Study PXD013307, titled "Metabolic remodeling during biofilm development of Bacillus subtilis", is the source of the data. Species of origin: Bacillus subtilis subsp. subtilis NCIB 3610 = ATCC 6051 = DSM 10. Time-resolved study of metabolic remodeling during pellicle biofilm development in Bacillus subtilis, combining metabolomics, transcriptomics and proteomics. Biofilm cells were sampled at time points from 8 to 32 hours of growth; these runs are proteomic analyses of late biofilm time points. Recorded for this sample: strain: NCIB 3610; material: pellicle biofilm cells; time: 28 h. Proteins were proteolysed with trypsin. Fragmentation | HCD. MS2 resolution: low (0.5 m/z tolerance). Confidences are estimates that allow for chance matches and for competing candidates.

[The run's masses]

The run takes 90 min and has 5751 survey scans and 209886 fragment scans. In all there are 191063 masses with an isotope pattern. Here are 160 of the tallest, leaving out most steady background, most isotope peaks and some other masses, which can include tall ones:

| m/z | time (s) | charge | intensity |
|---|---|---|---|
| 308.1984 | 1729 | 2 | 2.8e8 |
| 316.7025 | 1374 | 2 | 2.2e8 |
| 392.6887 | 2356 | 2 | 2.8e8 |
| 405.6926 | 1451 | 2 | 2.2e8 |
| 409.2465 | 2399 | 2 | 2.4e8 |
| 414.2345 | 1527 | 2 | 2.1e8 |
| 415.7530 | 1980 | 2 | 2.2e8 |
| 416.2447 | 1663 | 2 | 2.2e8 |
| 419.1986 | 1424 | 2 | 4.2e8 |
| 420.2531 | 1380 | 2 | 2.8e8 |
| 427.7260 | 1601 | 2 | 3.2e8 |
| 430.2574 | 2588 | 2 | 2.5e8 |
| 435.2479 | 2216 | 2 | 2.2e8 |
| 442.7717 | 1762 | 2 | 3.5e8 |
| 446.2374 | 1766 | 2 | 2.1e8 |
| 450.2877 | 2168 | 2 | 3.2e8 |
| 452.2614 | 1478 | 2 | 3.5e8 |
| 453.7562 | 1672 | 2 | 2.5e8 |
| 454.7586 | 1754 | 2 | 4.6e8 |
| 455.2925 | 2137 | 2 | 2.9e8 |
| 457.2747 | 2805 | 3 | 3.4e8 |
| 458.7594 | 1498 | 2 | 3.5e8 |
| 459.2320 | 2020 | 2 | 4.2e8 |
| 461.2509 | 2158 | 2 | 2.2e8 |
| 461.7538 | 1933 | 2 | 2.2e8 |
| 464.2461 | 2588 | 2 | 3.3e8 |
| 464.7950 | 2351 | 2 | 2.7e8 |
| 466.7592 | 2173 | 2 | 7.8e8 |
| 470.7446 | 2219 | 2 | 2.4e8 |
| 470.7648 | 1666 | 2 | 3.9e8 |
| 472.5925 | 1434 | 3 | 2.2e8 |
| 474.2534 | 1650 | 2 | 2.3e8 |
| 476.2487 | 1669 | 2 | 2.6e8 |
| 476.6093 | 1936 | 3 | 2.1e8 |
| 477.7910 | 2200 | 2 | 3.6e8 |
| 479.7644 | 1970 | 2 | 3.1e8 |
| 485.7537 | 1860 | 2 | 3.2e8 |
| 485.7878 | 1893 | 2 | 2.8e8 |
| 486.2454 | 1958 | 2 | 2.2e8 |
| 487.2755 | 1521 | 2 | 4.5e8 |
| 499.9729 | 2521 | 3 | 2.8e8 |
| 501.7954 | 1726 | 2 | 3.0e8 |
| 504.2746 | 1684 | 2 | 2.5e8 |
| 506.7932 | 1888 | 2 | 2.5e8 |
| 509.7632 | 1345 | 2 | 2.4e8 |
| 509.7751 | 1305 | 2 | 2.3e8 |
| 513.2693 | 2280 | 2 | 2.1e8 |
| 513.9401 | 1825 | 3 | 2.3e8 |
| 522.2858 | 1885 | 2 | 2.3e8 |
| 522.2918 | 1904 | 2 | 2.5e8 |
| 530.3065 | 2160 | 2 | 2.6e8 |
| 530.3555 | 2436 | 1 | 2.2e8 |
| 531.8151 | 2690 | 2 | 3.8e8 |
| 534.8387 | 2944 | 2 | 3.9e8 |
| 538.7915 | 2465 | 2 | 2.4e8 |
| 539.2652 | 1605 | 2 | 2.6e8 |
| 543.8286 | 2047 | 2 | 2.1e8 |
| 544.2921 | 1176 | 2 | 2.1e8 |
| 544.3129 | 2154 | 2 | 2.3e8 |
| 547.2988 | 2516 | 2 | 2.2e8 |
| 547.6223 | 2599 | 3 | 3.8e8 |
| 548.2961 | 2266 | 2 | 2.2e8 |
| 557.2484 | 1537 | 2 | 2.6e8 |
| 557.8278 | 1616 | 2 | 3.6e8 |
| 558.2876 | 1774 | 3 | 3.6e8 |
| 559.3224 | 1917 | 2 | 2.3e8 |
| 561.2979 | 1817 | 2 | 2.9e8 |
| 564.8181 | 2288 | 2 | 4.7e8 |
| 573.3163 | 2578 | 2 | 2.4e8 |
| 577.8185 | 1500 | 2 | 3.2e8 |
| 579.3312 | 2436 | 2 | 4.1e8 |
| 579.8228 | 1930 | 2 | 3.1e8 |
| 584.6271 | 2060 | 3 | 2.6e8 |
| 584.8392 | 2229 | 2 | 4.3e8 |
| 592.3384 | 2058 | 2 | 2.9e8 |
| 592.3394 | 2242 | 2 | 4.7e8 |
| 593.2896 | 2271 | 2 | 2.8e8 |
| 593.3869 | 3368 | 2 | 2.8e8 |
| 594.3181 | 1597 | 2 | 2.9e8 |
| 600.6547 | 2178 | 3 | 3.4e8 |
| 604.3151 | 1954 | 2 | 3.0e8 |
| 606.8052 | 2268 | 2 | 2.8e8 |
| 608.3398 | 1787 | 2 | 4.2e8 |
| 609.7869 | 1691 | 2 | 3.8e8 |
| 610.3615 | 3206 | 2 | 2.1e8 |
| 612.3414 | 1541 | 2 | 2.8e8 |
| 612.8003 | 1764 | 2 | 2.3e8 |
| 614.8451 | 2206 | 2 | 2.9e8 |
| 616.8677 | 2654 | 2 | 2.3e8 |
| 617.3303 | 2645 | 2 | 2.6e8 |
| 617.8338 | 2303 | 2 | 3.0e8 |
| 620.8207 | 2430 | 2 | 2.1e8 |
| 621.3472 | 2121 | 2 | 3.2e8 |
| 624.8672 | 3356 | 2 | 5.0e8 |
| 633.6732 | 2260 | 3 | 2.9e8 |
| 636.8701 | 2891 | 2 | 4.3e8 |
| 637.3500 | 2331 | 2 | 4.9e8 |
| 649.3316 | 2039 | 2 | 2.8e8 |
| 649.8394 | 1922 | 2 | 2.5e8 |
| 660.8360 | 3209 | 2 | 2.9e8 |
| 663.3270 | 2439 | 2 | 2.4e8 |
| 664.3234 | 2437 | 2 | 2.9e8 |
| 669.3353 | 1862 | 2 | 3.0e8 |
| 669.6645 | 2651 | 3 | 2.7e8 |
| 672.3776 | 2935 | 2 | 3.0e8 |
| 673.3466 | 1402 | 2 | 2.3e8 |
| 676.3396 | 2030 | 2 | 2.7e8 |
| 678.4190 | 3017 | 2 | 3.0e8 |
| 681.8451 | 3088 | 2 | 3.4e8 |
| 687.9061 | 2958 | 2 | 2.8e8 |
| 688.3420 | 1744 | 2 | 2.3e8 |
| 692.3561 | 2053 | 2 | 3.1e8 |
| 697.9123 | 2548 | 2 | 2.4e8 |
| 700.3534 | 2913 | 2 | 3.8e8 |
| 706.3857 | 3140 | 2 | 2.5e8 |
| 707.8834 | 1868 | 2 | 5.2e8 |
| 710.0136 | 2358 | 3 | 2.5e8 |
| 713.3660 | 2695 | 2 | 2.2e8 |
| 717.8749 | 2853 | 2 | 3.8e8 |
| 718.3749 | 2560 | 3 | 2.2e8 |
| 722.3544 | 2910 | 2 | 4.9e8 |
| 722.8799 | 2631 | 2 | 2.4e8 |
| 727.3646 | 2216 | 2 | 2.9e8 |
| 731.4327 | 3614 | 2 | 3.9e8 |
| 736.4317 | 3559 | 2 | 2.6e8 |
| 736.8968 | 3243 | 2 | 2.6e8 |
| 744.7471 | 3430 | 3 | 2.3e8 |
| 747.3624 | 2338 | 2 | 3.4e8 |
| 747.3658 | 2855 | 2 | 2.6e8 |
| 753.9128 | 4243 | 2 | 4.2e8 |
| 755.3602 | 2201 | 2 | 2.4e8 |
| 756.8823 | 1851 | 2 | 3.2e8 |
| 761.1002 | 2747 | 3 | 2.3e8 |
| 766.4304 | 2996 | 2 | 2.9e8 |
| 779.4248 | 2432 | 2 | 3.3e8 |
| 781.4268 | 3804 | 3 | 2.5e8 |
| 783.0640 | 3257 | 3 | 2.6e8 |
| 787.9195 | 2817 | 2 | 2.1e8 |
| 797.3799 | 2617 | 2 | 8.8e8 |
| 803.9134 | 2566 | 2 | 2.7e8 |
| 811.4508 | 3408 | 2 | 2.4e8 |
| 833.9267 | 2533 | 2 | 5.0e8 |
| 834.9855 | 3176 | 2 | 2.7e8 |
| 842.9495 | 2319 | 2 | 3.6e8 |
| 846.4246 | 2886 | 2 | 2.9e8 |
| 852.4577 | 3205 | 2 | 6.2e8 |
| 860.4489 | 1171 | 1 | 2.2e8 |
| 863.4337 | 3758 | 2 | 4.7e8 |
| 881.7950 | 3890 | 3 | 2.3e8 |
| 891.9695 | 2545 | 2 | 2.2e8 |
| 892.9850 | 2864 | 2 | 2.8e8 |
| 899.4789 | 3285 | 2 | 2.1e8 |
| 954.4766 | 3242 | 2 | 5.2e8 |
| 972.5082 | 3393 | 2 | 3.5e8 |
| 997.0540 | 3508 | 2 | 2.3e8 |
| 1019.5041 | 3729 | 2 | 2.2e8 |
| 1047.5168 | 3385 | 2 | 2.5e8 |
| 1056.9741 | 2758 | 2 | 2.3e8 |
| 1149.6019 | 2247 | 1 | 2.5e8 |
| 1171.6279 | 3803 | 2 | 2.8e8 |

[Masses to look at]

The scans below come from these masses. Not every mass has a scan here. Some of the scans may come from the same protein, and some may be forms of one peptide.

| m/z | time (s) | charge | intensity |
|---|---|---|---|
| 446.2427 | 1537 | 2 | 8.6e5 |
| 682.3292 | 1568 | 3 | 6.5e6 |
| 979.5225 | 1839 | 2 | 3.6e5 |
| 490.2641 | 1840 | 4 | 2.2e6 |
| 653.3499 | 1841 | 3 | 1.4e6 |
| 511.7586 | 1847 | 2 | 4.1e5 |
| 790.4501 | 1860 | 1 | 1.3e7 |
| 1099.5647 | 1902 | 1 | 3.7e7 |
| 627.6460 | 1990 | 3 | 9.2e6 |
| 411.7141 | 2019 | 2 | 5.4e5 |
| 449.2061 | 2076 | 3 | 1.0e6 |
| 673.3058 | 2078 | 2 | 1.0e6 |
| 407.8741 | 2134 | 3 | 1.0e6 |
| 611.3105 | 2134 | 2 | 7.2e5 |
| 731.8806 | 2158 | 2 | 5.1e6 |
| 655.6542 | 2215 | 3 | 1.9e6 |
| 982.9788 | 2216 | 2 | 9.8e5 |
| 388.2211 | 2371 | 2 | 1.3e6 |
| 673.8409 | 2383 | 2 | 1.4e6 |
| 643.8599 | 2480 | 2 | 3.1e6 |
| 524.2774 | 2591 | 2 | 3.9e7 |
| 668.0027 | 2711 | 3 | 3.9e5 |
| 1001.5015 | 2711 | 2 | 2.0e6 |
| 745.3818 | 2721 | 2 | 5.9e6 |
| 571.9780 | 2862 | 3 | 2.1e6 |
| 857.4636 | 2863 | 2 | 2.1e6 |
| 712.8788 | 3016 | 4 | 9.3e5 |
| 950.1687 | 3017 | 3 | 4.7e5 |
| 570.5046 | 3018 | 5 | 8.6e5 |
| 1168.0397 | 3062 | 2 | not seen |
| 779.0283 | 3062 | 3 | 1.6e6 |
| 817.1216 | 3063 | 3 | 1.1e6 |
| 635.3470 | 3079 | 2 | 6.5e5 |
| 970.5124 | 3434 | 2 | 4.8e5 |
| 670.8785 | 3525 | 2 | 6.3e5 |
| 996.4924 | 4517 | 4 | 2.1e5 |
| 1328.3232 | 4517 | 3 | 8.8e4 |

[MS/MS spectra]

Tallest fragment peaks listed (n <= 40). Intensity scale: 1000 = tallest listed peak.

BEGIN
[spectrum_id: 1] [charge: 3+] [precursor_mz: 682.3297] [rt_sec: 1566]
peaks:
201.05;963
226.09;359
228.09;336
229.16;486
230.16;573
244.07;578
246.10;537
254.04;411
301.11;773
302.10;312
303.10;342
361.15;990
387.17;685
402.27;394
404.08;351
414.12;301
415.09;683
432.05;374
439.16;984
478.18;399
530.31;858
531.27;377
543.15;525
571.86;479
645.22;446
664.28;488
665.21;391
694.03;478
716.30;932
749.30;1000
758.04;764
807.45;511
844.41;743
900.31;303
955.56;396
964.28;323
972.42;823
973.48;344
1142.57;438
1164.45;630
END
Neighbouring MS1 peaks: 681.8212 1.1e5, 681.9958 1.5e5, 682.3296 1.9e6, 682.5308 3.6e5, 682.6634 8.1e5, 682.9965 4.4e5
Marked peaks: 303.10 = y2 +KR; 402.27 = y3 +V; 530.31 = y4 +Q; 645.22 = y5 +D; 716.30 = y6 +A; 844.41 = y7 +Q; 972.42 = y8 +Q; 543.15 = y9++ +I; 1142.57 = y10 +G; 571.86 = y10++; 694.03 = y12++ +DE; 758.04 = y13++ +Q; 807.45 = y14++ +V; 900.31 = y16++ +DA; 246.10 = b2 +MN; 361.15 = b3 +D; 432.05 = b4 +A; 973.48 = y8 M+1
Plausible peptides:
1) MNDAVQDEGIQQADQVKR (0.99)
Protein: Polyketide synthase PksJ (pksJ, P40806)

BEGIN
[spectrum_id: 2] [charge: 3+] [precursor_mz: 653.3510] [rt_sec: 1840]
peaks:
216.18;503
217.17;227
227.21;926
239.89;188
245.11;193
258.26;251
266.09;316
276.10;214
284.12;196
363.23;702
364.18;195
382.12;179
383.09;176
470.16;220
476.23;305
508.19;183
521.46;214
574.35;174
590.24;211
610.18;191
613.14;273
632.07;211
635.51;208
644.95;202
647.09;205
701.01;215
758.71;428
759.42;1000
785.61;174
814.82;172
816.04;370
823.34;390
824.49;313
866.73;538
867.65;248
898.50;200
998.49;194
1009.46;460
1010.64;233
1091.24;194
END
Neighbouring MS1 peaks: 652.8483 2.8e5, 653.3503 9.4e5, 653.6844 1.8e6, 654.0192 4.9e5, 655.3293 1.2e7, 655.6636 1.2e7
Marked peaks: 276.10 = y2 +EK; 363.23 = y3 +S; 476.23 = y4 +I; 613.14 = y5 +H; 823.34 = y7 +PL; 1009.46 = y9 +GE; 758.71 = y14++; 816.04 = y15++ +N; 866.73 = y16++ +T; 227.21 = b2 +IL; 364.18 = y3 M+1; 1010.64 = y9 M+1
Plausible peptides:
1) ILTNPSVSHGEPLHISEK (0.99)
Protein: Polyketide synthase PksJ (pksJ, P40806)

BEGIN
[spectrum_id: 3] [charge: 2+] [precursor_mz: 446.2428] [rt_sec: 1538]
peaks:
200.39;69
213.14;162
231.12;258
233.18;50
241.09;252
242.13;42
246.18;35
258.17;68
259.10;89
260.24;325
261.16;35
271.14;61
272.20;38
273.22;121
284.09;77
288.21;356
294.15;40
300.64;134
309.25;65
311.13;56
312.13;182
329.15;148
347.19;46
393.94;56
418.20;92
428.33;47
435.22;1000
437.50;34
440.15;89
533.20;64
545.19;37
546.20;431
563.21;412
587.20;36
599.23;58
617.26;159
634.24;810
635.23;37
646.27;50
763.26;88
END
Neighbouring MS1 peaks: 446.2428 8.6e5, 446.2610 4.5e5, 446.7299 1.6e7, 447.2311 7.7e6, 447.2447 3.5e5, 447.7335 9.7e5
Marked peaks: 260.24 = y2 +LK; 347.19 = y3 +S; 231.12 = b2 +TE; 545.19 = b5 +NIS; 329.15 = y3-H2O; 213.14 = b2-H2O; 440.15 = b4-H2O
Plausible peptides:
1) TENISSLK (0.30)
Protein: Polyketide synthase PksJ (pksJ, P40806), if the peptide is right

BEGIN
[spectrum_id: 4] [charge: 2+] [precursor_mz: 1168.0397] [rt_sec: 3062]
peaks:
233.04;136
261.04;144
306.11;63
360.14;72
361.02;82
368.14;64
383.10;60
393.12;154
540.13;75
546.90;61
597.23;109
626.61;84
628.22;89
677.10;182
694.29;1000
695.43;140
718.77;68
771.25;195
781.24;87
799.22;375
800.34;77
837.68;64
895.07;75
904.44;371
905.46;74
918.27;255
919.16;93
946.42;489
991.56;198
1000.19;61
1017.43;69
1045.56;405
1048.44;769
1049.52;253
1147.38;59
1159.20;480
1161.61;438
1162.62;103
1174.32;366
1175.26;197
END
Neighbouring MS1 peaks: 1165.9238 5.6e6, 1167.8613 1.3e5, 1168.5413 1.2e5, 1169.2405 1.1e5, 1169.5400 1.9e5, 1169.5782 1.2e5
Marked peaks: 306.11 = y2 +MR; 393.12 = y3 +S; 540.13 = y4 +F; 597.23 = y5 +G; 694.29 = y6 +P; 904.44 = y8 +PI; 991.56 = y9 +S; 1048.44 = y10 +G; 1161.61 = y11 +I; 837.68 = y15++; 895.07 = y16++ +D; 799.22 = b8; 946.42 = b9 +F; 1045.56 = b10 +V; 1174.32 = b11 +E; 781.24 = b8-H2O; 771.25 = a8; 918.27 = a9; 1017.43 = a10; 1159.20 = prec-H2O++; 800.34 = b8 M+1; 905.46 = y8 M+1; 1049.52 = y10 M+1; 1162.62 = y11 M+1; 1175.26 = b11 M+1
Plausible peptides:
1) AGTSDDDHFVEIGSPIPGFSMR (0.99)
Protein: Polyketide synthase PksJ (pksJ, P40806)

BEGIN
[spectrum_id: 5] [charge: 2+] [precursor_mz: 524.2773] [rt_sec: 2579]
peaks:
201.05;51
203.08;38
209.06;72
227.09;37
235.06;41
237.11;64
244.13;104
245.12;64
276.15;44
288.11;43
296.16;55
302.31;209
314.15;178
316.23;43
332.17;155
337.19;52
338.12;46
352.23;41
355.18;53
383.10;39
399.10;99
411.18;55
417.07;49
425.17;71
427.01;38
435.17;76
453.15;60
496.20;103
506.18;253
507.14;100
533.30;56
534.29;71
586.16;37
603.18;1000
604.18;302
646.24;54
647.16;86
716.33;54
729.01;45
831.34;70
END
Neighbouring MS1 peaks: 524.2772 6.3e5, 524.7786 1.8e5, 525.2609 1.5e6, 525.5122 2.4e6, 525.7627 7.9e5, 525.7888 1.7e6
Marked peaks: 288.11 = y2 +LR; 435.17 = y3 +F; 506.18 = y4 +A; 603.18 = y5 +P; 302.31 = y5++; 716.33 = y6 +I; 831.34 = y7 +D; 332.17 = b3 +ESD; 586.16 = y5-NH3; 427.01 = b4-H2O; 507.14 = y4 M+1; 604.18 = y5 M+1
Plausible peptides:
1) ESDIPAFLR (0.99)
Protein: Polyketide synthase PksJ (pksJ, P40806)

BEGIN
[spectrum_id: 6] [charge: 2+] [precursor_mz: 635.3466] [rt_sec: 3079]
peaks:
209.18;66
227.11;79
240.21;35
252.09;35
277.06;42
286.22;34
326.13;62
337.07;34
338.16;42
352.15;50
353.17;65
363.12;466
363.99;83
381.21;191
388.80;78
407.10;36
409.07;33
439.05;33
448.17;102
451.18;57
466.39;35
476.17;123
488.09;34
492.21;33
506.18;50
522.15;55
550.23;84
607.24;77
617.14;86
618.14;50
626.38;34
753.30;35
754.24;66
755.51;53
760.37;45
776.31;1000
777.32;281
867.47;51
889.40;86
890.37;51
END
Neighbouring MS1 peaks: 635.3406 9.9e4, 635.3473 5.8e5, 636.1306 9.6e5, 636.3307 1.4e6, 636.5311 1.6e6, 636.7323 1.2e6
Marked peaks: 338.16 = y2 +YR; 451.18 = y3 +L; 550.23 = y4 +V; 776.31 = y6 +PE; 388.80 = y6++; 889.40 = y7 +I; 381.21 = b4; 363.12 = b4-H2O; 476.17 = b5-H2O; 252.09 = a3; 353.17 = a4; 626.38 = prec-H2O++; 777.32 = y6 M+1; 890.37 = y7 M+1
Plausible peptides:
1) [-17.0265]-QPATIPEVLYR (0.99)
Protein: Polyketide synthase PksJ (pksJ, P40806)

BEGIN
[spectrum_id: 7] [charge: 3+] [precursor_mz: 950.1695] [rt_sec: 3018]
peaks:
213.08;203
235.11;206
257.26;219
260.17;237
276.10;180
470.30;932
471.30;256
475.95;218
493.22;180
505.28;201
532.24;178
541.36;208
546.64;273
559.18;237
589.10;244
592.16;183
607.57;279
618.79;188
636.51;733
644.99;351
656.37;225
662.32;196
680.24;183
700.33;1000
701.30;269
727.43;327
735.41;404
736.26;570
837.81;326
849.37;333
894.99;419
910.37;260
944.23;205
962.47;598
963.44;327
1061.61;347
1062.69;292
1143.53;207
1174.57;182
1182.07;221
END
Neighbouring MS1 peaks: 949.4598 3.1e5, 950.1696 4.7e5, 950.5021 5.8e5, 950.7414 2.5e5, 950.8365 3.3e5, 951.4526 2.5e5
Marked peaks: 260.17 = y2 +LK; 470.30 = y4 +PI; 735.41 = y6 +QH; 849.37 = y7 +N; 962.47 = y8 +L; 1061.61 = y9 +V; 1174.57 = y10 +L; 235.11 = b2 +FS; 1143.53 = b10; 636.51 = b11++ +Q; 700.33 = b12++ +Q; 736.26 = b13++ +A; 837.81 = b15++ +FG; 559.18 = b15+++; 471.30 = y4 M+1; 963.44 = y8 M+1; 1062.69 = y9 M+1
Plausible peptides:
1) FSSGLHHETFQQAFGLVLNQHPILK (0.99)
Protein: Polyketide synthase PksJ (pksJ, P40806)

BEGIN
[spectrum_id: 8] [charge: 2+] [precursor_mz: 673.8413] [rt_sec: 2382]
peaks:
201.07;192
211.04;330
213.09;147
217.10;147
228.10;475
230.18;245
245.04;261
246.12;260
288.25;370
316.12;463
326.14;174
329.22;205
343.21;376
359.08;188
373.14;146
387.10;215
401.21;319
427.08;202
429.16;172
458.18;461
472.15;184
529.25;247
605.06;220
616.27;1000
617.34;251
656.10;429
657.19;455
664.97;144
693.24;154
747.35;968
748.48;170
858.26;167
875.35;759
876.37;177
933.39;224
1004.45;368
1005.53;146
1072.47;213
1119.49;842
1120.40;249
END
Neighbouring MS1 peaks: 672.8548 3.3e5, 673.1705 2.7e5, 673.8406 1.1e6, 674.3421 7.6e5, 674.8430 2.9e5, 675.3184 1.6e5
Marked peaks: 288.25 = y2 +LR; 401.21 = y3 +L; 529.25 = y4 +Q; 616.27 = y5 +S; 747.35 = y6 +M; 875.35 = y7 +Q; 1004.45 = y8 +E; 1119.49 = y9 +D; 228.10 = b2 +LN; 343.21 = b3 +D; 472.15 = b4 +E; 429.16 = y7-H2O++; 211.04 = b2-NH3; 326.14 = b3-NH3; 664.97 = prec-H2O++; 748.48 = y6 M+1; 876.37 = y7 M+1; 1005.53 = y8 M+1; 1120.40 = y9 M+1
Plausible peptides:
1) LNDEQMSQLLR (0.99)
Protein: Polyketide synthase PksJ (pksJ, P40806)

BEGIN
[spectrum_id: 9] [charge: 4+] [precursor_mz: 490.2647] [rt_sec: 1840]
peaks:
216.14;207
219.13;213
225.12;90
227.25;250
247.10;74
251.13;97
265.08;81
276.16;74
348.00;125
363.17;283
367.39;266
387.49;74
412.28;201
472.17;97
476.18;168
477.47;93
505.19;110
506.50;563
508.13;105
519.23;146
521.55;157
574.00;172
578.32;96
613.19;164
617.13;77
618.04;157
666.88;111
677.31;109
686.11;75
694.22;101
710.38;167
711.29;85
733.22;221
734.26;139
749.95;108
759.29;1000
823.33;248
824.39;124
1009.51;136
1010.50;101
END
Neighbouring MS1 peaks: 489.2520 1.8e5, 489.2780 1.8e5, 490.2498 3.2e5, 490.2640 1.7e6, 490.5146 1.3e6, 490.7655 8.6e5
Same neutral mass as scan 2, in a different charge state and at about the same time. Shared peaks include scan 2's b2, y2, y3, y4, y5, y7 and y9.
Marked peaks: 276.16 = y2 +EK; 363.17 = y3 +S; 476.18 = y4 +I; 613.19 = y5 +H; 823.33 = y7 +PL; 1009.51 = y9 +GE; 505.19 = y9++; 574.00 = y10++ +H; 666.88 = y12++ +VS; 710.38 = y13++ +S; 759.29 = y14++ +P; 506.50 = y14+++; 227.25 = b2 +IL; 749.95 = y14-H2O++; 412.28 = y7++ or y11+++; 824.39 = y7 M+1; 1010.50 = y9 M+1
Plausible peptides:
1) ILTNPSVSHGEPLHISEK (0.99)
Protein: Polyketide synthase PksJ (pksJ, P40806)

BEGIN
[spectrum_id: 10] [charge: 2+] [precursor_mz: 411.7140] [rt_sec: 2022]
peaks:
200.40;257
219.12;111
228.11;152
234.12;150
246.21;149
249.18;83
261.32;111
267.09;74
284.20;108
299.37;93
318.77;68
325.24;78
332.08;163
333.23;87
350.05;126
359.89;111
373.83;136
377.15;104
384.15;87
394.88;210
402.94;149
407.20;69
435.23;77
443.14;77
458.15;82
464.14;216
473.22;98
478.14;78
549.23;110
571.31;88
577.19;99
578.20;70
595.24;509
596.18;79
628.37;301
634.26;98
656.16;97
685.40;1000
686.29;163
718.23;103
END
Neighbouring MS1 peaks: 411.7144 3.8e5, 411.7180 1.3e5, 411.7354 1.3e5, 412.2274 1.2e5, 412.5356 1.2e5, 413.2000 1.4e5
Marked peaks: 246.21 = y2 +VK; 377.15 = y3 +M; 464.14 = y4 +S; 595.24 = y5 +M; 228.11 = b2 +NI; 577.19 = b5 +MSM; 549.23 = a5; 402.94 = prec-H2O++; 596.18 = y5 M+1
Plausible peptides:
1) NIMSMVK (0.98)
Protein: Polyketide synthase PksJ (pksJ, P40806)

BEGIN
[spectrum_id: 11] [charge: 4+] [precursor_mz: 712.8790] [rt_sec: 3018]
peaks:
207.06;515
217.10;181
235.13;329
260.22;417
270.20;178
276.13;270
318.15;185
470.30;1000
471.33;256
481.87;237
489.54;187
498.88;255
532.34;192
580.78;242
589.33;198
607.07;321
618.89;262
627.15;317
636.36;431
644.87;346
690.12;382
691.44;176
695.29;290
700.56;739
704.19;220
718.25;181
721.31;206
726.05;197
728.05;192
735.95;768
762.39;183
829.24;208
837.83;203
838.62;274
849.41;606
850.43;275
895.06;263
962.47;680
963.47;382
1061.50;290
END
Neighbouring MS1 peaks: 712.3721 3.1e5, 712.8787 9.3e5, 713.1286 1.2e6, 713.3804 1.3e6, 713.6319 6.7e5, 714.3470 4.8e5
The same neutral mass as scan 7, in a different charge state and at about the same time. Shared peaks include scan 7's b12++, b13++, b15++, y2, y4, y7, y8 and y9.
Marked peaks: 260.22 = y2 +LK; 470.30 = y4 +PI; 607.07 = y5 +H; 849.41 = y7 +NQ; 962.47 = y8 +L; 481.87 = y8++; 1061.50 = y9 +V; 690.12 = y12++ +FGL; 695.29 = y18+++; 235.13 = b2 +FS; 498.88 = b9++; 636.36 = b11++ +FQ; 700.56 = b12++ +Q; 735.95 = b13++ +A; 837.83 = b15++ +FG; 589.33 = y5-H2O; 718.25 = y6-NH3; 217.10 = b2-H2O; 691.44 = b12-H2O++; 207.06 = a2; 829.24 = b15-NH3++ or b15-H2O++; 471.33 = y4 M+1; 850.43 = y7 M+1; 963.47 = y8 M+1
Plausible peptides:
1) FSSGLHHETFQQAFGLVLNQHPILK (0.99)
Protein: Polyketide synthase PksJ (pksJ, P40806)

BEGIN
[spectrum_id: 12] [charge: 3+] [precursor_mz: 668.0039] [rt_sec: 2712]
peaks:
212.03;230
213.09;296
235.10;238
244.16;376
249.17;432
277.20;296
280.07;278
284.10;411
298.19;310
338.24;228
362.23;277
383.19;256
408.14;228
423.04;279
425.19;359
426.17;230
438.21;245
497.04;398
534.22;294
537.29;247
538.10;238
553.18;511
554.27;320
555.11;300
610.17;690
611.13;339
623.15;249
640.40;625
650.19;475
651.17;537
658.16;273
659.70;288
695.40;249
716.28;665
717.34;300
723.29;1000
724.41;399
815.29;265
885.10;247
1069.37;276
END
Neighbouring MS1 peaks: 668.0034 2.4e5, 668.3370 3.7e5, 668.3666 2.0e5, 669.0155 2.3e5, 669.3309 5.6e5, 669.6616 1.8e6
Marked peaks: 338.24 = y2 +YR; 425.19 = y3 +S; 213.09 = y3++; 553.18 = y4 +Q; 277.20 = y4++; 716.28 = y5 +Y; 815.29 = y6 +V; 658.16 = y11++; 284.10 = b3 +GII; 408.14 = y3-NH3 or y6++; 717.34 = y5 M+1
Plausible peptides:
1) GIIYLQPDGTEVYQSYR (0.90)
Protein: Polyketide synthase PksJ (pksJ, P40806)

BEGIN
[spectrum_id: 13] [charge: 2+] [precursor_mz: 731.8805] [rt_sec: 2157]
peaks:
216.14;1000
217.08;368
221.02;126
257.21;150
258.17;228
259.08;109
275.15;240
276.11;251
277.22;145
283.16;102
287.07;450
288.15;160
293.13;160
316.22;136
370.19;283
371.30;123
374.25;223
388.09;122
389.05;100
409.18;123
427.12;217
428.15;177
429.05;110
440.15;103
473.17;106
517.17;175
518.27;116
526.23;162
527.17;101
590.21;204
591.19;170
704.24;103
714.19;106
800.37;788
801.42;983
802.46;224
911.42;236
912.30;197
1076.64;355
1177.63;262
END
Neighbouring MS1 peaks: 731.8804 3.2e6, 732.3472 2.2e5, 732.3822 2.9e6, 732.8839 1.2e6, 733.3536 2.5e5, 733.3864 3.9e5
Marked peaks: 275.15 = y2 +QK; 374.25 = y3 +V; 590.21 = y5 +SE; 800.37 = y7 +PL; 216.14 = b2 +SQ; 287.07 = b3 +A; 388.09 = b4 +T; 257.21 = y2-H2O; 258.17 = y2-NH3; 911.42 = y8-NH3; 370.19 = b4-H2O; 517.17 = b5-H2O
Plausible peptides:
1) SQATFQPLSEVQK (0.99)
Protein: Polyketide synthase PksJ (pksJ, P40806)

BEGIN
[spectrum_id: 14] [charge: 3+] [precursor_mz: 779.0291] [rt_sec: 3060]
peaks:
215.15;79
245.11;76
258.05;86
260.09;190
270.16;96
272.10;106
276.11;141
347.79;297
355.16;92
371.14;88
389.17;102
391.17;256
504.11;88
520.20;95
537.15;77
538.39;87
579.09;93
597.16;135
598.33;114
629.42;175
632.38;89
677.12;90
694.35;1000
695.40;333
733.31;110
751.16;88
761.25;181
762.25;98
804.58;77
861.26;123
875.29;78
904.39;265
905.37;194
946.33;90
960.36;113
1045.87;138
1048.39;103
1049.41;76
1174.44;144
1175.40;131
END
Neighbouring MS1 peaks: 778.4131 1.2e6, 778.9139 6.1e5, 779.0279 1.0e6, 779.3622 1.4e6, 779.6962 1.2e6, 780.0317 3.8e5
Same neutral mass as scan 4, in a different charge state and at about the same time. Shared peaks include scan 4's b9, b11, y5, y6, y8 and y10.
Marked peaks: 597.16 = y5; 694.35 = y6 +P; 347.79 = y6++; 904.39 = y8 +PI; 1048.39 = y10 +GS; 946.33 = b9; 1174.44 = b11 +VE; 905.37 = y8 M+1; 1049.41 = y10 M+1; 1175.40 = b11 M+1
Plausible peptides:
1) AGTSDDDHFVEIGSPIPGFSMR (0.90)
Protein: Polyketide synthase PksJ (pksJ, P40806)

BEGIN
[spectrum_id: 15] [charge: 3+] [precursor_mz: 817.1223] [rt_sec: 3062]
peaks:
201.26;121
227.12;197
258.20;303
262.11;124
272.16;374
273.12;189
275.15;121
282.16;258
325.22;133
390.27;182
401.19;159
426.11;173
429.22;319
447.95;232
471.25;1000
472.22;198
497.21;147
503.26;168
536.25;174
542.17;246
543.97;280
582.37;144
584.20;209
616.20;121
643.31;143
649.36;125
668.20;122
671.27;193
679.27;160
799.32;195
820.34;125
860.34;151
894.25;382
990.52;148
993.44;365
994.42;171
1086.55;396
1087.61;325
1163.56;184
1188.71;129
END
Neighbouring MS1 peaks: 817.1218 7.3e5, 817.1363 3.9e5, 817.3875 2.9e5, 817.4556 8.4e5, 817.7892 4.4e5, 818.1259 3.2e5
Marked peaks: 275.15 = y2 +QK; 471.25 = y4 +PV; 584.20 = y5 +L; 860.34 = y7 +YL; 1086.55 = y9 +PE; 543.97 = y9++; 679.27 = b6; 894.25 = b8 +SQ; 447.95 = b8++; 993.44 = b9 +V; 497.21 = b9++; 1163.56 = b11 +IG; 582.37 = b11++; 990.52 = b18++; 426.11 = b4-NH3; 472.22 = y4 M+1; 994.42 = b9 M+1; 1087.61 = y9 M+1
Plausible peptides:
1) NIQSHVSQVIGVTPEYLLPVQK (0.90)
Protein: Polyketide synthase PksJ (pksJ, P40806)

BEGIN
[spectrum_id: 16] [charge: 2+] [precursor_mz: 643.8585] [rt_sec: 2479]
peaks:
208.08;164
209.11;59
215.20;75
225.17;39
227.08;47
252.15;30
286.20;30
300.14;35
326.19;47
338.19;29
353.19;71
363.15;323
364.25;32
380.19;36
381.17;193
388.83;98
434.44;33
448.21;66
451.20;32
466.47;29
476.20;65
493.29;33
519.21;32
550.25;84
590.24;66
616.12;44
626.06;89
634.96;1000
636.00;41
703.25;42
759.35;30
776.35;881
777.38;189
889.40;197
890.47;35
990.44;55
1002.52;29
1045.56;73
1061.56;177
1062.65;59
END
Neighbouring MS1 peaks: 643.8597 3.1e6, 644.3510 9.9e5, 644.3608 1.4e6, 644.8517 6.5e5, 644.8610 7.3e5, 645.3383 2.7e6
Against scan 6, the neutral mass is about 17.02 Da heavier. Shared peaks include that scan's y2, y3, y4, y6, y6++ and y7.
Marked peaks: 338.19 = y2 +YR; 451.20 = y3 +L; 550.25 = y4 +V; 776.35 = y6 +PE; 388.83 = y6++; 889.40 = y7 +I; 990.44 = y8 +T; 1061.56 = y9 +A; 759.35 = y6-NH3; 208.08 = b2-H2O; 380.19 = b4-H2O; 381.17 = b4-NH3; 493.29 = b5-H2O; 590.24 = b6-H2O; 634.96 = prec-H2O++; 777.38 = y6 M+1; 890.47 = y7 M+1; 1062.65 = y9 M+1
Plausible peptides:
1) QPATIPEVLYR (0.99)
Protein: Polyketide synthase PksJ (pksJ, P40806)

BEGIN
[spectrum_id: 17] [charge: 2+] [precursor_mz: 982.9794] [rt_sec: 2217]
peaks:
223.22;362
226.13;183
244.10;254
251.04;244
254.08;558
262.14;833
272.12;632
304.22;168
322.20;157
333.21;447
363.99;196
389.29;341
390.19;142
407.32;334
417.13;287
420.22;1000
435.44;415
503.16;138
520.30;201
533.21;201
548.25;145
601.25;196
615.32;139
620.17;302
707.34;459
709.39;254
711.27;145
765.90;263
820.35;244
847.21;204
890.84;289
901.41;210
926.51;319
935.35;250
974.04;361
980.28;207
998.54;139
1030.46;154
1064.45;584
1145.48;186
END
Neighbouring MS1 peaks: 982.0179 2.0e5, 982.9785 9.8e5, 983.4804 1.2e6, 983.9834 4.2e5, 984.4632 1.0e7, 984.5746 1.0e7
Marked peaks: 262.14 = y2 +DK; 333.21 = y3 +A; 420.22 = y4 +S; 533.21 = y5 +L; 620.17 = y6 +S; 707.34 = y7 +S; 820.35 = y8 +L; 935.35 = y9 +D; 1064.45 = y10 +E; 601.25 = y11++ +H; 709.39 = y13++ +SE; 765.90 = y14++ +L; 890.84 = y16++ +SY; 926.51 = y17++ +A; 272.12 = b3 +LAS; 548.25 = b5 +YL; 901.41 = b8 +SEH; 1030.46 = b9 +E; 1145.48 = b10 +D; 254.08 = b3-H2O; 417.13 = b4-H2O; 520.30 = a5; 244.10 = a3 or y2-H2O; 974.04 = prec-H2O++
Plausible peptides:
1) LASYLSEHEDLSSLSADK (0.99)
Protein: Polyketide synthase PksJ (pksJ, P40806)

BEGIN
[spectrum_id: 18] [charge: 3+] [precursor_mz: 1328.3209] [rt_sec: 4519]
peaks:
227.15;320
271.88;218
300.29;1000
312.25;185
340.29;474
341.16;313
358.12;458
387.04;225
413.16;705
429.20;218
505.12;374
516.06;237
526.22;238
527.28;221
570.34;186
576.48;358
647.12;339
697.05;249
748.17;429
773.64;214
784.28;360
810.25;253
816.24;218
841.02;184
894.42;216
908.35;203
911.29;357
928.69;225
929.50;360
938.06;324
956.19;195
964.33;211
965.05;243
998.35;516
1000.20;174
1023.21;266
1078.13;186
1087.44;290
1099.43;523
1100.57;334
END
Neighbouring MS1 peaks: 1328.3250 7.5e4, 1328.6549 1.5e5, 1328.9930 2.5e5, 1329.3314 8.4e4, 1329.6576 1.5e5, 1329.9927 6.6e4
Marked peaks: 505.12 = y4; 647.12 = y6 +AA; 748.17 = y7 +T; 911.29 = y8 +Y; 998.35 = y9 +S; 1099.43 = y10 +T; 784.28 = y14++; 841.02 = y15++ +L; 413.16 = b4; 526.22 = b5 +I; 810.25 = b8 +NGI; 894.42 = b16++; 938.06 = b17++ +S; 1023.21 = b19++ +AV; 964.33 = b18-H2O++; 1087.44 = b10 or b20++; 1100.57 = y10 M+1
Plausible peptides:
1) DAIIINGINYYSHAIESAVEELPEIETSYTAAC[+57.0215]AVR (0.99)
Protein: Polyketide synthase PksJ (pksJ, P40806)

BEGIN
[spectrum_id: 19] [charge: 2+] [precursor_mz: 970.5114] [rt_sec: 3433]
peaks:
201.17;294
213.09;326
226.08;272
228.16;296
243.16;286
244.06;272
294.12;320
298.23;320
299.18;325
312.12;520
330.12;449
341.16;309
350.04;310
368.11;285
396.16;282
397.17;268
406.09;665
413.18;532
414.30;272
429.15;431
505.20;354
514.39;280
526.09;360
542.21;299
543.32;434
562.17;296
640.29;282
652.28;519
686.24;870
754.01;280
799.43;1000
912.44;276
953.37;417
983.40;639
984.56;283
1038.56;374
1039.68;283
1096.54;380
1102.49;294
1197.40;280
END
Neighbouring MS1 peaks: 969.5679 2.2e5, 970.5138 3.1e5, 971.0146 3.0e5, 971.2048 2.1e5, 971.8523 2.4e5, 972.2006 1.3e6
Marked peaks: 406.09 = y4; 505.20 = y5 +V; 652.28 = y6 +F; 799.43 = y7 +F; 912.44 = y8 +I; 983.40 = y9 +A; 1096.54 = y10 +L; 299.18 = b3 +LGQ; 413.18 = b4 +N; 201.17 = y2-NH3; 396.16 = b4-NH3; 984.56 = y9 M+1
Plausible peptides:
1) LGQNSTDQLAIFFVTSAK (0.99)
Protein: Polyketide synthase PksJ (pksJ, P40806)

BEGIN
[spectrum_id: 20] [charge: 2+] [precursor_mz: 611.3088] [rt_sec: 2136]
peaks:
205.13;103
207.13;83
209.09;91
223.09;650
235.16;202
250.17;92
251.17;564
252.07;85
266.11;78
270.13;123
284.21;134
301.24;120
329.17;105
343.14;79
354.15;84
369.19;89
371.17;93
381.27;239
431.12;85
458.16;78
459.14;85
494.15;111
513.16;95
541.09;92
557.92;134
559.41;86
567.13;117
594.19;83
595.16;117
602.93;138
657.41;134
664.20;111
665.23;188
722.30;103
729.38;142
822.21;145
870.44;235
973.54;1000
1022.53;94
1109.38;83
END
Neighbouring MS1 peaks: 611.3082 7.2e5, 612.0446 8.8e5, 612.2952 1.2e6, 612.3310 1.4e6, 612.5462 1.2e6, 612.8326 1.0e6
Marked peaks: 567.13 = y4; 664.20 = y5 +P; 459.14 = b4; 431.12 = a4
Plausible peptides:
1) SAYHVPLC[+57.0215]FK (0.90)
Protein: Polyketide synthase PksJ (pksJ, P40806)

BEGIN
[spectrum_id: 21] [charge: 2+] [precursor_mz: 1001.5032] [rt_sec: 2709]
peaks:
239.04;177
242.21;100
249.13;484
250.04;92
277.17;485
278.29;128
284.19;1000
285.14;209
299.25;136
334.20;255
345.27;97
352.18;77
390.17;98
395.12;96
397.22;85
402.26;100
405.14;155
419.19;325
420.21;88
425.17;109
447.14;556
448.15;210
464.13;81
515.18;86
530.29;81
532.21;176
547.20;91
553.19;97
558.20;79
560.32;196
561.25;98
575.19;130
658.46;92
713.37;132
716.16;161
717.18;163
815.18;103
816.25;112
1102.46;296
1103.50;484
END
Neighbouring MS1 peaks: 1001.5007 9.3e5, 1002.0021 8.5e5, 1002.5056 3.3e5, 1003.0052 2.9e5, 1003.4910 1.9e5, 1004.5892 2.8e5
The same neutral mass as scan 12, in a different charge state and at about the same time. Recurring here: scan 12's b3, y3, y4 and y5.
Marked peaks: 425.17 = y3 +SYR; 553.19 = y4 +Q; 716.16 = y5 +Y; 1102.46 = y9; 284.19 = b3 +GII; 447.14 = b4 +Y; 560.32 = b5 +L; 419.19 = a4; 532.21 = a5; 448.15 = b4 M+1
Plausible peptides:
1) GIIYLQPDGTEVYQSYR (0.99)
Protein: Polyketide synthase PksJ (pksJ, P40806)

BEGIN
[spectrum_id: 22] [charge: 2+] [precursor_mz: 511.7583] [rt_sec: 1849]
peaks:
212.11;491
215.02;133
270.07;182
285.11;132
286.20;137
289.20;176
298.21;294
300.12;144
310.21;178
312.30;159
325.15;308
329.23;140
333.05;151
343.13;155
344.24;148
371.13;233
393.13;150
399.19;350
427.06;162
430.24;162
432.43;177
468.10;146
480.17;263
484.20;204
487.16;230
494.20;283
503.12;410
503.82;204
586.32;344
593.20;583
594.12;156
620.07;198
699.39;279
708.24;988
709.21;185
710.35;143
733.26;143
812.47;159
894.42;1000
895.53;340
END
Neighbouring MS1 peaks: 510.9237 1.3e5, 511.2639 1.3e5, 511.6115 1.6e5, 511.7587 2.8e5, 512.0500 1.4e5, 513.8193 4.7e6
Marked peaks: 393.13 = y3 +SMR; 480.17 = y4 +S; 593.20 = y5 +L; 708.24 = y6 +D; 894.42 = y7 +W; 430.24 = b3 +KWD; 298.21 = b2-NH3; 699.39 = b6-H2O; 503.12 = prec-H2O++; 594.12 = y5 M+1; 709.21 = y6 M+1; 895.53 = y7 M+1
Plausible peptides:
1) KWDLSSMR (0.95)
Protein: Polyketide synthase PksJ (pksJ, P40806)

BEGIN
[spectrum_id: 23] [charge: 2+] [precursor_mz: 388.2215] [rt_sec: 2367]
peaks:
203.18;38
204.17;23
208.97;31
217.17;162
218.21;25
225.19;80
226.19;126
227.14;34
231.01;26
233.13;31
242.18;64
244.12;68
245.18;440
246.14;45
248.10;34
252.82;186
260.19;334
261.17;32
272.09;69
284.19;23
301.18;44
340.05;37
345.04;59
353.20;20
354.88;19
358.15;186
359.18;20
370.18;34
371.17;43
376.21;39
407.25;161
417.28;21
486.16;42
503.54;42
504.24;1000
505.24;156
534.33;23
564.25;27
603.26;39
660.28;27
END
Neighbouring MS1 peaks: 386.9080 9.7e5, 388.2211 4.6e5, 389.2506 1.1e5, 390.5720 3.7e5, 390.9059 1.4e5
Marked peaks: 260.19 = y2 +LK; 407.25 = y3 +F; 504.24 = y4 +P; 252.82 = y4++; 603.26 = y5 +V; 660.28 = y6 +G; 272.09 = b3 +DGV; 242.18 = y2-H2O; 244.12 = a3; 505.24 = y4 M+1
Plausible peptides:
1) DGVPFLK (0.85)
Protein: Polyketide synthase PksJ (pksJ, P40806)

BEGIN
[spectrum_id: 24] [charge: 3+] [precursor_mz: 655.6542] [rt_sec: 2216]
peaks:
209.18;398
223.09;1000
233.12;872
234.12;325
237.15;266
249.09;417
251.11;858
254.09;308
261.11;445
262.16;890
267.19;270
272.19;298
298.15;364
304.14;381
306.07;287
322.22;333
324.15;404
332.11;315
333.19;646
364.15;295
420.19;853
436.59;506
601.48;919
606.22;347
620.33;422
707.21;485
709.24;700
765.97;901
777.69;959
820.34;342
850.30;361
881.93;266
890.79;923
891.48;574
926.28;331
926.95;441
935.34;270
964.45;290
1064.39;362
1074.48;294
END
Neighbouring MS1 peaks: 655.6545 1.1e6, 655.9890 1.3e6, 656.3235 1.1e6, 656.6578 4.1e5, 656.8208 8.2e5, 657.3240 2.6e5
The same neutral mass as scan 17, in a different charge state and at about the same time. Recurring here: scan 17's y8, y9, y10, y11++, y13++, y14++, y16++ and y17++.
Marked peaks: 262.16 = y2 +DK; 333.19 = y3 +A; 420.19 = y4 +S; 267.19 = y5++ +L; 620.33 = y6 +S; 707.21 = y7 +S; 820.34 = y8 +L; 935.34 = y9 +D; 1064.39 = y10 +E; 601.48 = y11++ +H; 709.24 = y13++ +SE; 765.97 = y14++ +L; 890.79 = y16++ +SY; 926.28 = y17++ +A; 272.19 = b3 +LAS; 881.93 = y16-H2O++
Plausible peptides:
1) LASYLSEHEDLSSLSADK (0.99)
Protein: Polyketide synthase PksJ (pksJ, P40806)

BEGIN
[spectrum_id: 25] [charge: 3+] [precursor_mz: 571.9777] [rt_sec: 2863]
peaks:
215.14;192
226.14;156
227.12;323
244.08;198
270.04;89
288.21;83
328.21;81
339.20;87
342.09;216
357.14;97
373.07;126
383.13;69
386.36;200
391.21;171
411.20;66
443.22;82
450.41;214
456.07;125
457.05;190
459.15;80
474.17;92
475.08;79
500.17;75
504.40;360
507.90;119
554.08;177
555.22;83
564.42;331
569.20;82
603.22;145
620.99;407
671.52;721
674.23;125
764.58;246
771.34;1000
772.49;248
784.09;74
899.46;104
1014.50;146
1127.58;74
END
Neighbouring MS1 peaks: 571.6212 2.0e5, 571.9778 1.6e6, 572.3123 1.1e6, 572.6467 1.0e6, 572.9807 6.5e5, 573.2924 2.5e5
Marked peaks: 391.21 = y3 +TDR; 504.40 = y4 +I; 603.22 = y5 +V; 674.23 = y6 +A; 771.34 = y7 +P; 386.36 = y7++; 899.46 = y8 +K; 450.41 = y8++; 1014.50 = y9 +D; 507.90 = y9++; 1127.58 = y10 +L; 564.42 = y10++; 620.99 = y11++ +L; 671.52 = y12++ +T; 764.58 = y13++ +W; 373.07 = b3 +DAW; 474.17 = b4 +T; 456.07 = b4-H2O; 569.20 = b5-H2O; 772.49 = y7 M+1
Plausible peptides:
1) DAWTLLDKPAVITDR (0.99)
Protein: Polyketide synthase PksJ (pksJ, P40806)

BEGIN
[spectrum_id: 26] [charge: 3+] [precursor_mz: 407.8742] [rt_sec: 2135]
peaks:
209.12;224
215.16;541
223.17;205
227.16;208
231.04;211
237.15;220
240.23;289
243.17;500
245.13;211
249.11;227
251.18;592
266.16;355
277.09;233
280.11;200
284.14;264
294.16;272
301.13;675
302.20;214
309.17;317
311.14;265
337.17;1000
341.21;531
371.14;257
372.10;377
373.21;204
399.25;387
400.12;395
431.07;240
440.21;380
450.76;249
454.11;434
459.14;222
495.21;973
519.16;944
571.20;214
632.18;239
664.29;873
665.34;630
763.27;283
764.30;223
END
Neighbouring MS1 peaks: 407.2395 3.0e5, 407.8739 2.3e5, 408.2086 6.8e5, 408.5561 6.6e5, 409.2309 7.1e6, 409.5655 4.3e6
Marked peaks: 294.16 = y2 +FK; 454.11 = y3 +C[+57.0215]; 284.14 = y4++ +L; 664.29 = y5 +P; 763.27 = y6 +V; 450.76 = y7++ +H; 301.13 = y7+++; 459.14 = b4; 280.11 = b5++ +V; 277.09 = y2-NH3
Plausible peptides:
1) SAYHVPLC[+57.0215]FK (0.99)
Protein: Polyketide synthase PksJ (pksJ, P40806)

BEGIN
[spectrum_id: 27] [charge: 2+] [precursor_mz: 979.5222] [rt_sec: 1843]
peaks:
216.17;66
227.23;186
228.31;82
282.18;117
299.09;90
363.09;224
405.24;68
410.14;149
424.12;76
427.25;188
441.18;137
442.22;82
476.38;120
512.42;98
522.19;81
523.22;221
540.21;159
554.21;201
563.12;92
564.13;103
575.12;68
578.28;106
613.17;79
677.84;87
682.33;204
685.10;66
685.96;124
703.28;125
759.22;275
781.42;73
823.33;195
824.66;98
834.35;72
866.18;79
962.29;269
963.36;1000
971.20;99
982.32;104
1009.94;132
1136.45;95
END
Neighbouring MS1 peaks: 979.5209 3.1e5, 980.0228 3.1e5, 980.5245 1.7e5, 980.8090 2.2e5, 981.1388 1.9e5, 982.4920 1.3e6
Same neutral mass as scan 9, at another charge and at about the same time. Shared peaks include scan 9's b2, y3, y4, y5, y7 and y14++.
Marked peaks: 363.09 = y3 +SEK; 476.38 = y4 +I; 613.17 = y5 +H; 823.33 = y7 +PL; 759.22 = y14++; 227.23 = b2 +IL; 424.12 = b4-H2O; 522.19 = b5-NH3
Plausible peptides:
1) ILTNPSVSHGEPLHISEK (0.90)
Protein: Polyketide synthase PksJ (pksJ, P40806)

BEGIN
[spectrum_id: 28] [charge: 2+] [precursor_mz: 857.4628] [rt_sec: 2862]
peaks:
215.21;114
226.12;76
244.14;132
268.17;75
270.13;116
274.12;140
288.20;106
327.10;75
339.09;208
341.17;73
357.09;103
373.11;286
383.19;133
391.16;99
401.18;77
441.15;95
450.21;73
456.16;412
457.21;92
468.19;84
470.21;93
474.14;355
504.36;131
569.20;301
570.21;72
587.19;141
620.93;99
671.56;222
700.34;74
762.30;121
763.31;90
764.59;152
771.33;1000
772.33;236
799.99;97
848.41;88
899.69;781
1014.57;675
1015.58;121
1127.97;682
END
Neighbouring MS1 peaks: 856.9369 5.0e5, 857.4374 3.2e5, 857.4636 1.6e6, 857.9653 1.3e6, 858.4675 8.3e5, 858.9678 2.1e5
Same neutral mass as scan 25, in a different charge state and at about the same time. The peaks in common include that scan's y7, y8, y8++, y9, y10, y11++, y12++ and y13++.
Marked peaks: 391.16 = y3 +TDR; 504.36 = y4 +I; 771.33 = y7 +PAV; 899.69 = y8 +K; 450.21 = y8++; 1014.57 = y9 +D; 1127.97 = y10 +L; 620.93 = y11++ +L; 671.56 = y12++ +T; 764.59 = y13++ +W; 799.99 = y14++ +A; 373.11 = b3 +DAW; 474.14 = b4 +T; 587.19 = b5 +L; 700.34 = b6 +L; 456.16 = b4-H2O; 569.20 = b5-H2O; 848.41 = prec-H2O++; 457.21 = b4-H2O M+1; 570.21 = b5-H2O M+1; 772.33 = y7 M+1; 1015.58 = y9 M+1
Plausible peptides:
1) DAWTLLDKPAVITDR (0.99)
Protein: Polyketide synthase PksJ (pksJ, P40806)

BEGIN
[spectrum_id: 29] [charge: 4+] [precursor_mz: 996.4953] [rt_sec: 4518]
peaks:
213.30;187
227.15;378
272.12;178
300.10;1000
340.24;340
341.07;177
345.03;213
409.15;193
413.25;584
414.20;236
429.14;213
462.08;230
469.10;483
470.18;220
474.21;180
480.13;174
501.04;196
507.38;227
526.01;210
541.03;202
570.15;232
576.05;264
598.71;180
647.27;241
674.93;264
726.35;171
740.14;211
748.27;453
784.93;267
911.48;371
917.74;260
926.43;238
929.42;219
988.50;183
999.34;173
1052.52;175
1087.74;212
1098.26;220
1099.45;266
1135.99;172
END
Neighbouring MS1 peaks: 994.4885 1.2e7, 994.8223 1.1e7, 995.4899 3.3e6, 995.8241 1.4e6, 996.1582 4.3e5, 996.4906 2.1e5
Same neutral mass as scan 18, in a different charge state and at about the same time. Recurring here: scan 18's b4, y6, y7, y8 and y10.
Marked peaks: 345.03 = y3 +AVR; 576.05 = y5 +AC[+57.0215]; 647.27 = y6 +A; 748.27 = y7 +T; 911.48 = y8 +Y; 1099.45 = y10 +TS; 300.10 = b3 +DAI; 413.25 = b4 +I; 272.12 = a3; 1087.74 = b20++ or b10
Plausible peptides:
1) DAIIINGINYYSHAIESAVEELPEIETSYTAAC[+57.0215]AVR (0.90)
Protein: Polyketide synthase PksJ (pksJ, P40806)

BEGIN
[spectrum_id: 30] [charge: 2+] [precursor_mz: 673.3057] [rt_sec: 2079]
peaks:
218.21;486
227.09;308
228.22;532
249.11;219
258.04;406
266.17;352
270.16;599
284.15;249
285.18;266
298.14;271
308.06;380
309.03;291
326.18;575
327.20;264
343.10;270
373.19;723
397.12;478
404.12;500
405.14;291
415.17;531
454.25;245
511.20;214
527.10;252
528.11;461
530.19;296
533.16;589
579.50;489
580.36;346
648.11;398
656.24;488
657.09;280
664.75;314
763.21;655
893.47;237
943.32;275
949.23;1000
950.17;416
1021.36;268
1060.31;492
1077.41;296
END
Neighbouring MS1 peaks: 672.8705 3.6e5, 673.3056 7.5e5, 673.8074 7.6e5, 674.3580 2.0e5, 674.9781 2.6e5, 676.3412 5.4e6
Marked peaks: 218.21 = y2 +AK; 404.12 = y3 +W; 763.21 = y6 +MLD; 511.20 = y8++ +QE; 579.50 = y9++ +H; 326.18 = b3 +GMH; 454.25 = b4 +Q; 308.06 = b3-H2O; 298.14 = a3
Plausible peptides:
1) GMHQEMLDWAK (0.98)
Protein: Polyketide synthase PksJ (pksJ, P40806)

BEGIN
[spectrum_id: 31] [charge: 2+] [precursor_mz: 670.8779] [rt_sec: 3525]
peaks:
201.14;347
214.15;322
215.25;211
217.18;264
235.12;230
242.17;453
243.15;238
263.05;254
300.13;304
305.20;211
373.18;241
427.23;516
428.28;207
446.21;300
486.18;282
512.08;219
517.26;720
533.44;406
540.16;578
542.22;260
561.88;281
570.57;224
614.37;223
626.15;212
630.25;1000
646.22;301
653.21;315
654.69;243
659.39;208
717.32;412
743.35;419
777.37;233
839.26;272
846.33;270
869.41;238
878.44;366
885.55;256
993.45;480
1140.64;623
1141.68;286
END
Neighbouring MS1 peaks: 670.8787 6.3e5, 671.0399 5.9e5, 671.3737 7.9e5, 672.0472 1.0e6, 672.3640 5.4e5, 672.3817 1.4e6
Marked peaks: 373.18 = y3 +LLK; 486.18 = y4 +L; 614.37 = y5 +Q; 777.37 = y6 +Y; 878.44 = y7 +T; 993.45 = y8 +D; 1140.64 = y9 +F; 201.14 = b2 +SL; 242.17 = y2-H2O; 561.88 = y9-H2O++; 1141.68 = y9 M+1
Plausible peptides:
1) SLFDTYQLLLK (0.99)
Protein: Polyketide synthase PksJ (pksJ, P40806)

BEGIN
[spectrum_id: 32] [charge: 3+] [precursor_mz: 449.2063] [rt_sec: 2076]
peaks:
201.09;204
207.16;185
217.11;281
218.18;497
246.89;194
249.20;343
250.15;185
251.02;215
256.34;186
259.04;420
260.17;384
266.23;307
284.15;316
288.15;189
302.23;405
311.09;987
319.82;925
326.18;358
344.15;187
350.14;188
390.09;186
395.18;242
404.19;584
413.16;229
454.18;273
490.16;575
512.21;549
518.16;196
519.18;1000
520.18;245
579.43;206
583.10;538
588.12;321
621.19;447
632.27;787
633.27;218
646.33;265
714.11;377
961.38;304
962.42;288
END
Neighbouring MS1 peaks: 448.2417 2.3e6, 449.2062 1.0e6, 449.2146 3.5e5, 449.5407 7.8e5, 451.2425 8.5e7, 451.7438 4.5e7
The same neutral mass as scan 30, in a different charge state and at about the same time. Recurring here: scan 30's b3, b4, y2, y3 and y9++.
Marked peaks: 218.18 = y2 +AK; 404.19 = y3 +W; 519.18 = y4 +D; 632.27 = y5 +L; 579.43 = y9++; 326.18 = b3 +GMH; 454.18 = b4 +Q; 583.10 = b5 +E; 714.11 = b6 +M; 201.09 = y2-NH3; 520.18 = y4 M+1; 633.27 = y5 M+1
Plausible peptides:
1) GMHQEMLDWAK (0.99)
Protein: Polyketide synthase PksJ (pksJ, P40806)

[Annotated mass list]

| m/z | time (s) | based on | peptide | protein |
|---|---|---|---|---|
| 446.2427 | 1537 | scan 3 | TENISSLK (only a guess) | pksJ, if the peptide is right |
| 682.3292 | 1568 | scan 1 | MNDAVQDEGIQQADQVKR | pksJ |
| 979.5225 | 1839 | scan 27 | ILTNPSVSHGEPLHISEK | pksJ |
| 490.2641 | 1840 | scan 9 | ILTNPSVSHGEPLHISEK | pksJ |
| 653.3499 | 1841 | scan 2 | ILTNPSVSHGEPLHISEK | pksJ |
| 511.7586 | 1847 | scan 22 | KWDLSSMR | pksJ |
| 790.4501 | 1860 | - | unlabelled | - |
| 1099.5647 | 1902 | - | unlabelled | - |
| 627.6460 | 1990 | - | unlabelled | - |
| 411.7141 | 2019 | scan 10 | NIMSMVK | pksJ |
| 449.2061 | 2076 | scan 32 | GMHQEMLDWAK | pksJ |
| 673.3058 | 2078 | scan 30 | GMHQEMLDWAK | pksJ |
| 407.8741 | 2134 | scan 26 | SAYHVPLC[+57.0215]FK | pksJ |
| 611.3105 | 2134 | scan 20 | SAYHVPLC[+57.0215]FK | pksJ |
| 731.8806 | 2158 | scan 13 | SQATFQPLSEVQK | pksJ |
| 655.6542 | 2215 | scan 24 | LASYLSEHEDLSSLSADK | pksJ |
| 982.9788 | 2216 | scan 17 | LASYLSEHEDLSSLSADK | pksJ |
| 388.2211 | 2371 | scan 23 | DGVPFLK | pksJ |
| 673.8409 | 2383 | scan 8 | LNDEQMSQLLR | pksJ |
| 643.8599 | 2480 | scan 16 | QPATIPEVLYR | pksJ |
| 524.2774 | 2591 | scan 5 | ESDIPAFLR | pksJ |
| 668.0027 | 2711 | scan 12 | GIIYLQPDGTEVYQSYR | pksJ |
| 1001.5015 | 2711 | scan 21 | GIIYLQPDGTEVYQSYR | pksJ |
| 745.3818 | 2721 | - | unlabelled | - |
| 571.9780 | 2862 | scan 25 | DAWTLLDKPAVITDR | pksJ |
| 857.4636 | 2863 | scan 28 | DAWTLLDKPAVITDR | pksJ |
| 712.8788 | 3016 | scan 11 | FSSGLHHETFQQAFGLVLNQHPILK | pksJ |
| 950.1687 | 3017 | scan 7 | FSSGLHHETFQQAFGLVLNQHPILK | pksJ |
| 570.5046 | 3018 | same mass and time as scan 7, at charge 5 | FSSGLHHETFQQAFGLVLNQHPILK | pksJ |
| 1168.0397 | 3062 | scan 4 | AGTSDDDHFVEIGSPIPGFSMR | pksJ |
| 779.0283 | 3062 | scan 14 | AGTSDDDHFVEIGSPIPGFSMR | pksJ |
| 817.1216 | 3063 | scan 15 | NIQSHVSQVIGVTPEYLLPVQK | pksJ |
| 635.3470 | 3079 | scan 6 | [-17.0265]-QPATIPEVLYR | pksJ |
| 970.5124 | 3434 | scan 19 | LGQNSTDQLAIFFVTSAK | pksJ |
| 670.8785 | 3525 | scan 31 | SLFDTYQLLLK | pksJ |
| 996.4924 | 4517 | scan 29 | DAIIINGINYYSHAIESAVEELPEIETSYTAAC[+57.0215]AVR | pksJ |
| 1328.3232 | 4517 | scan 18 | DAIIINGINYYSHAIESAVEELPEIETSYTAAC[+57.0215]AVR | pksJ |

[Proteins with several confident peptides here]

- Scans 1, 2, 4, 5, 6, 7, 8, 9, 10, 11, 12, 13, 14, 15, 16, 17, 18, 19, 20, 21, 22, 23, 24, 25, 26, 27, 28, 29, 30, 31 and 32: 20 peptides of Polyketide synthase PksJ (pksJ, P40806). These scans cover residues 9-37, 47-63, 132-157, 211-217, 305-312, 365-386, 452-538, 573-590, 659-676, 689-701, 714-748, 755-761, 780-788 and 837-847 of its 5043 residues. Scan 3 may belong here too.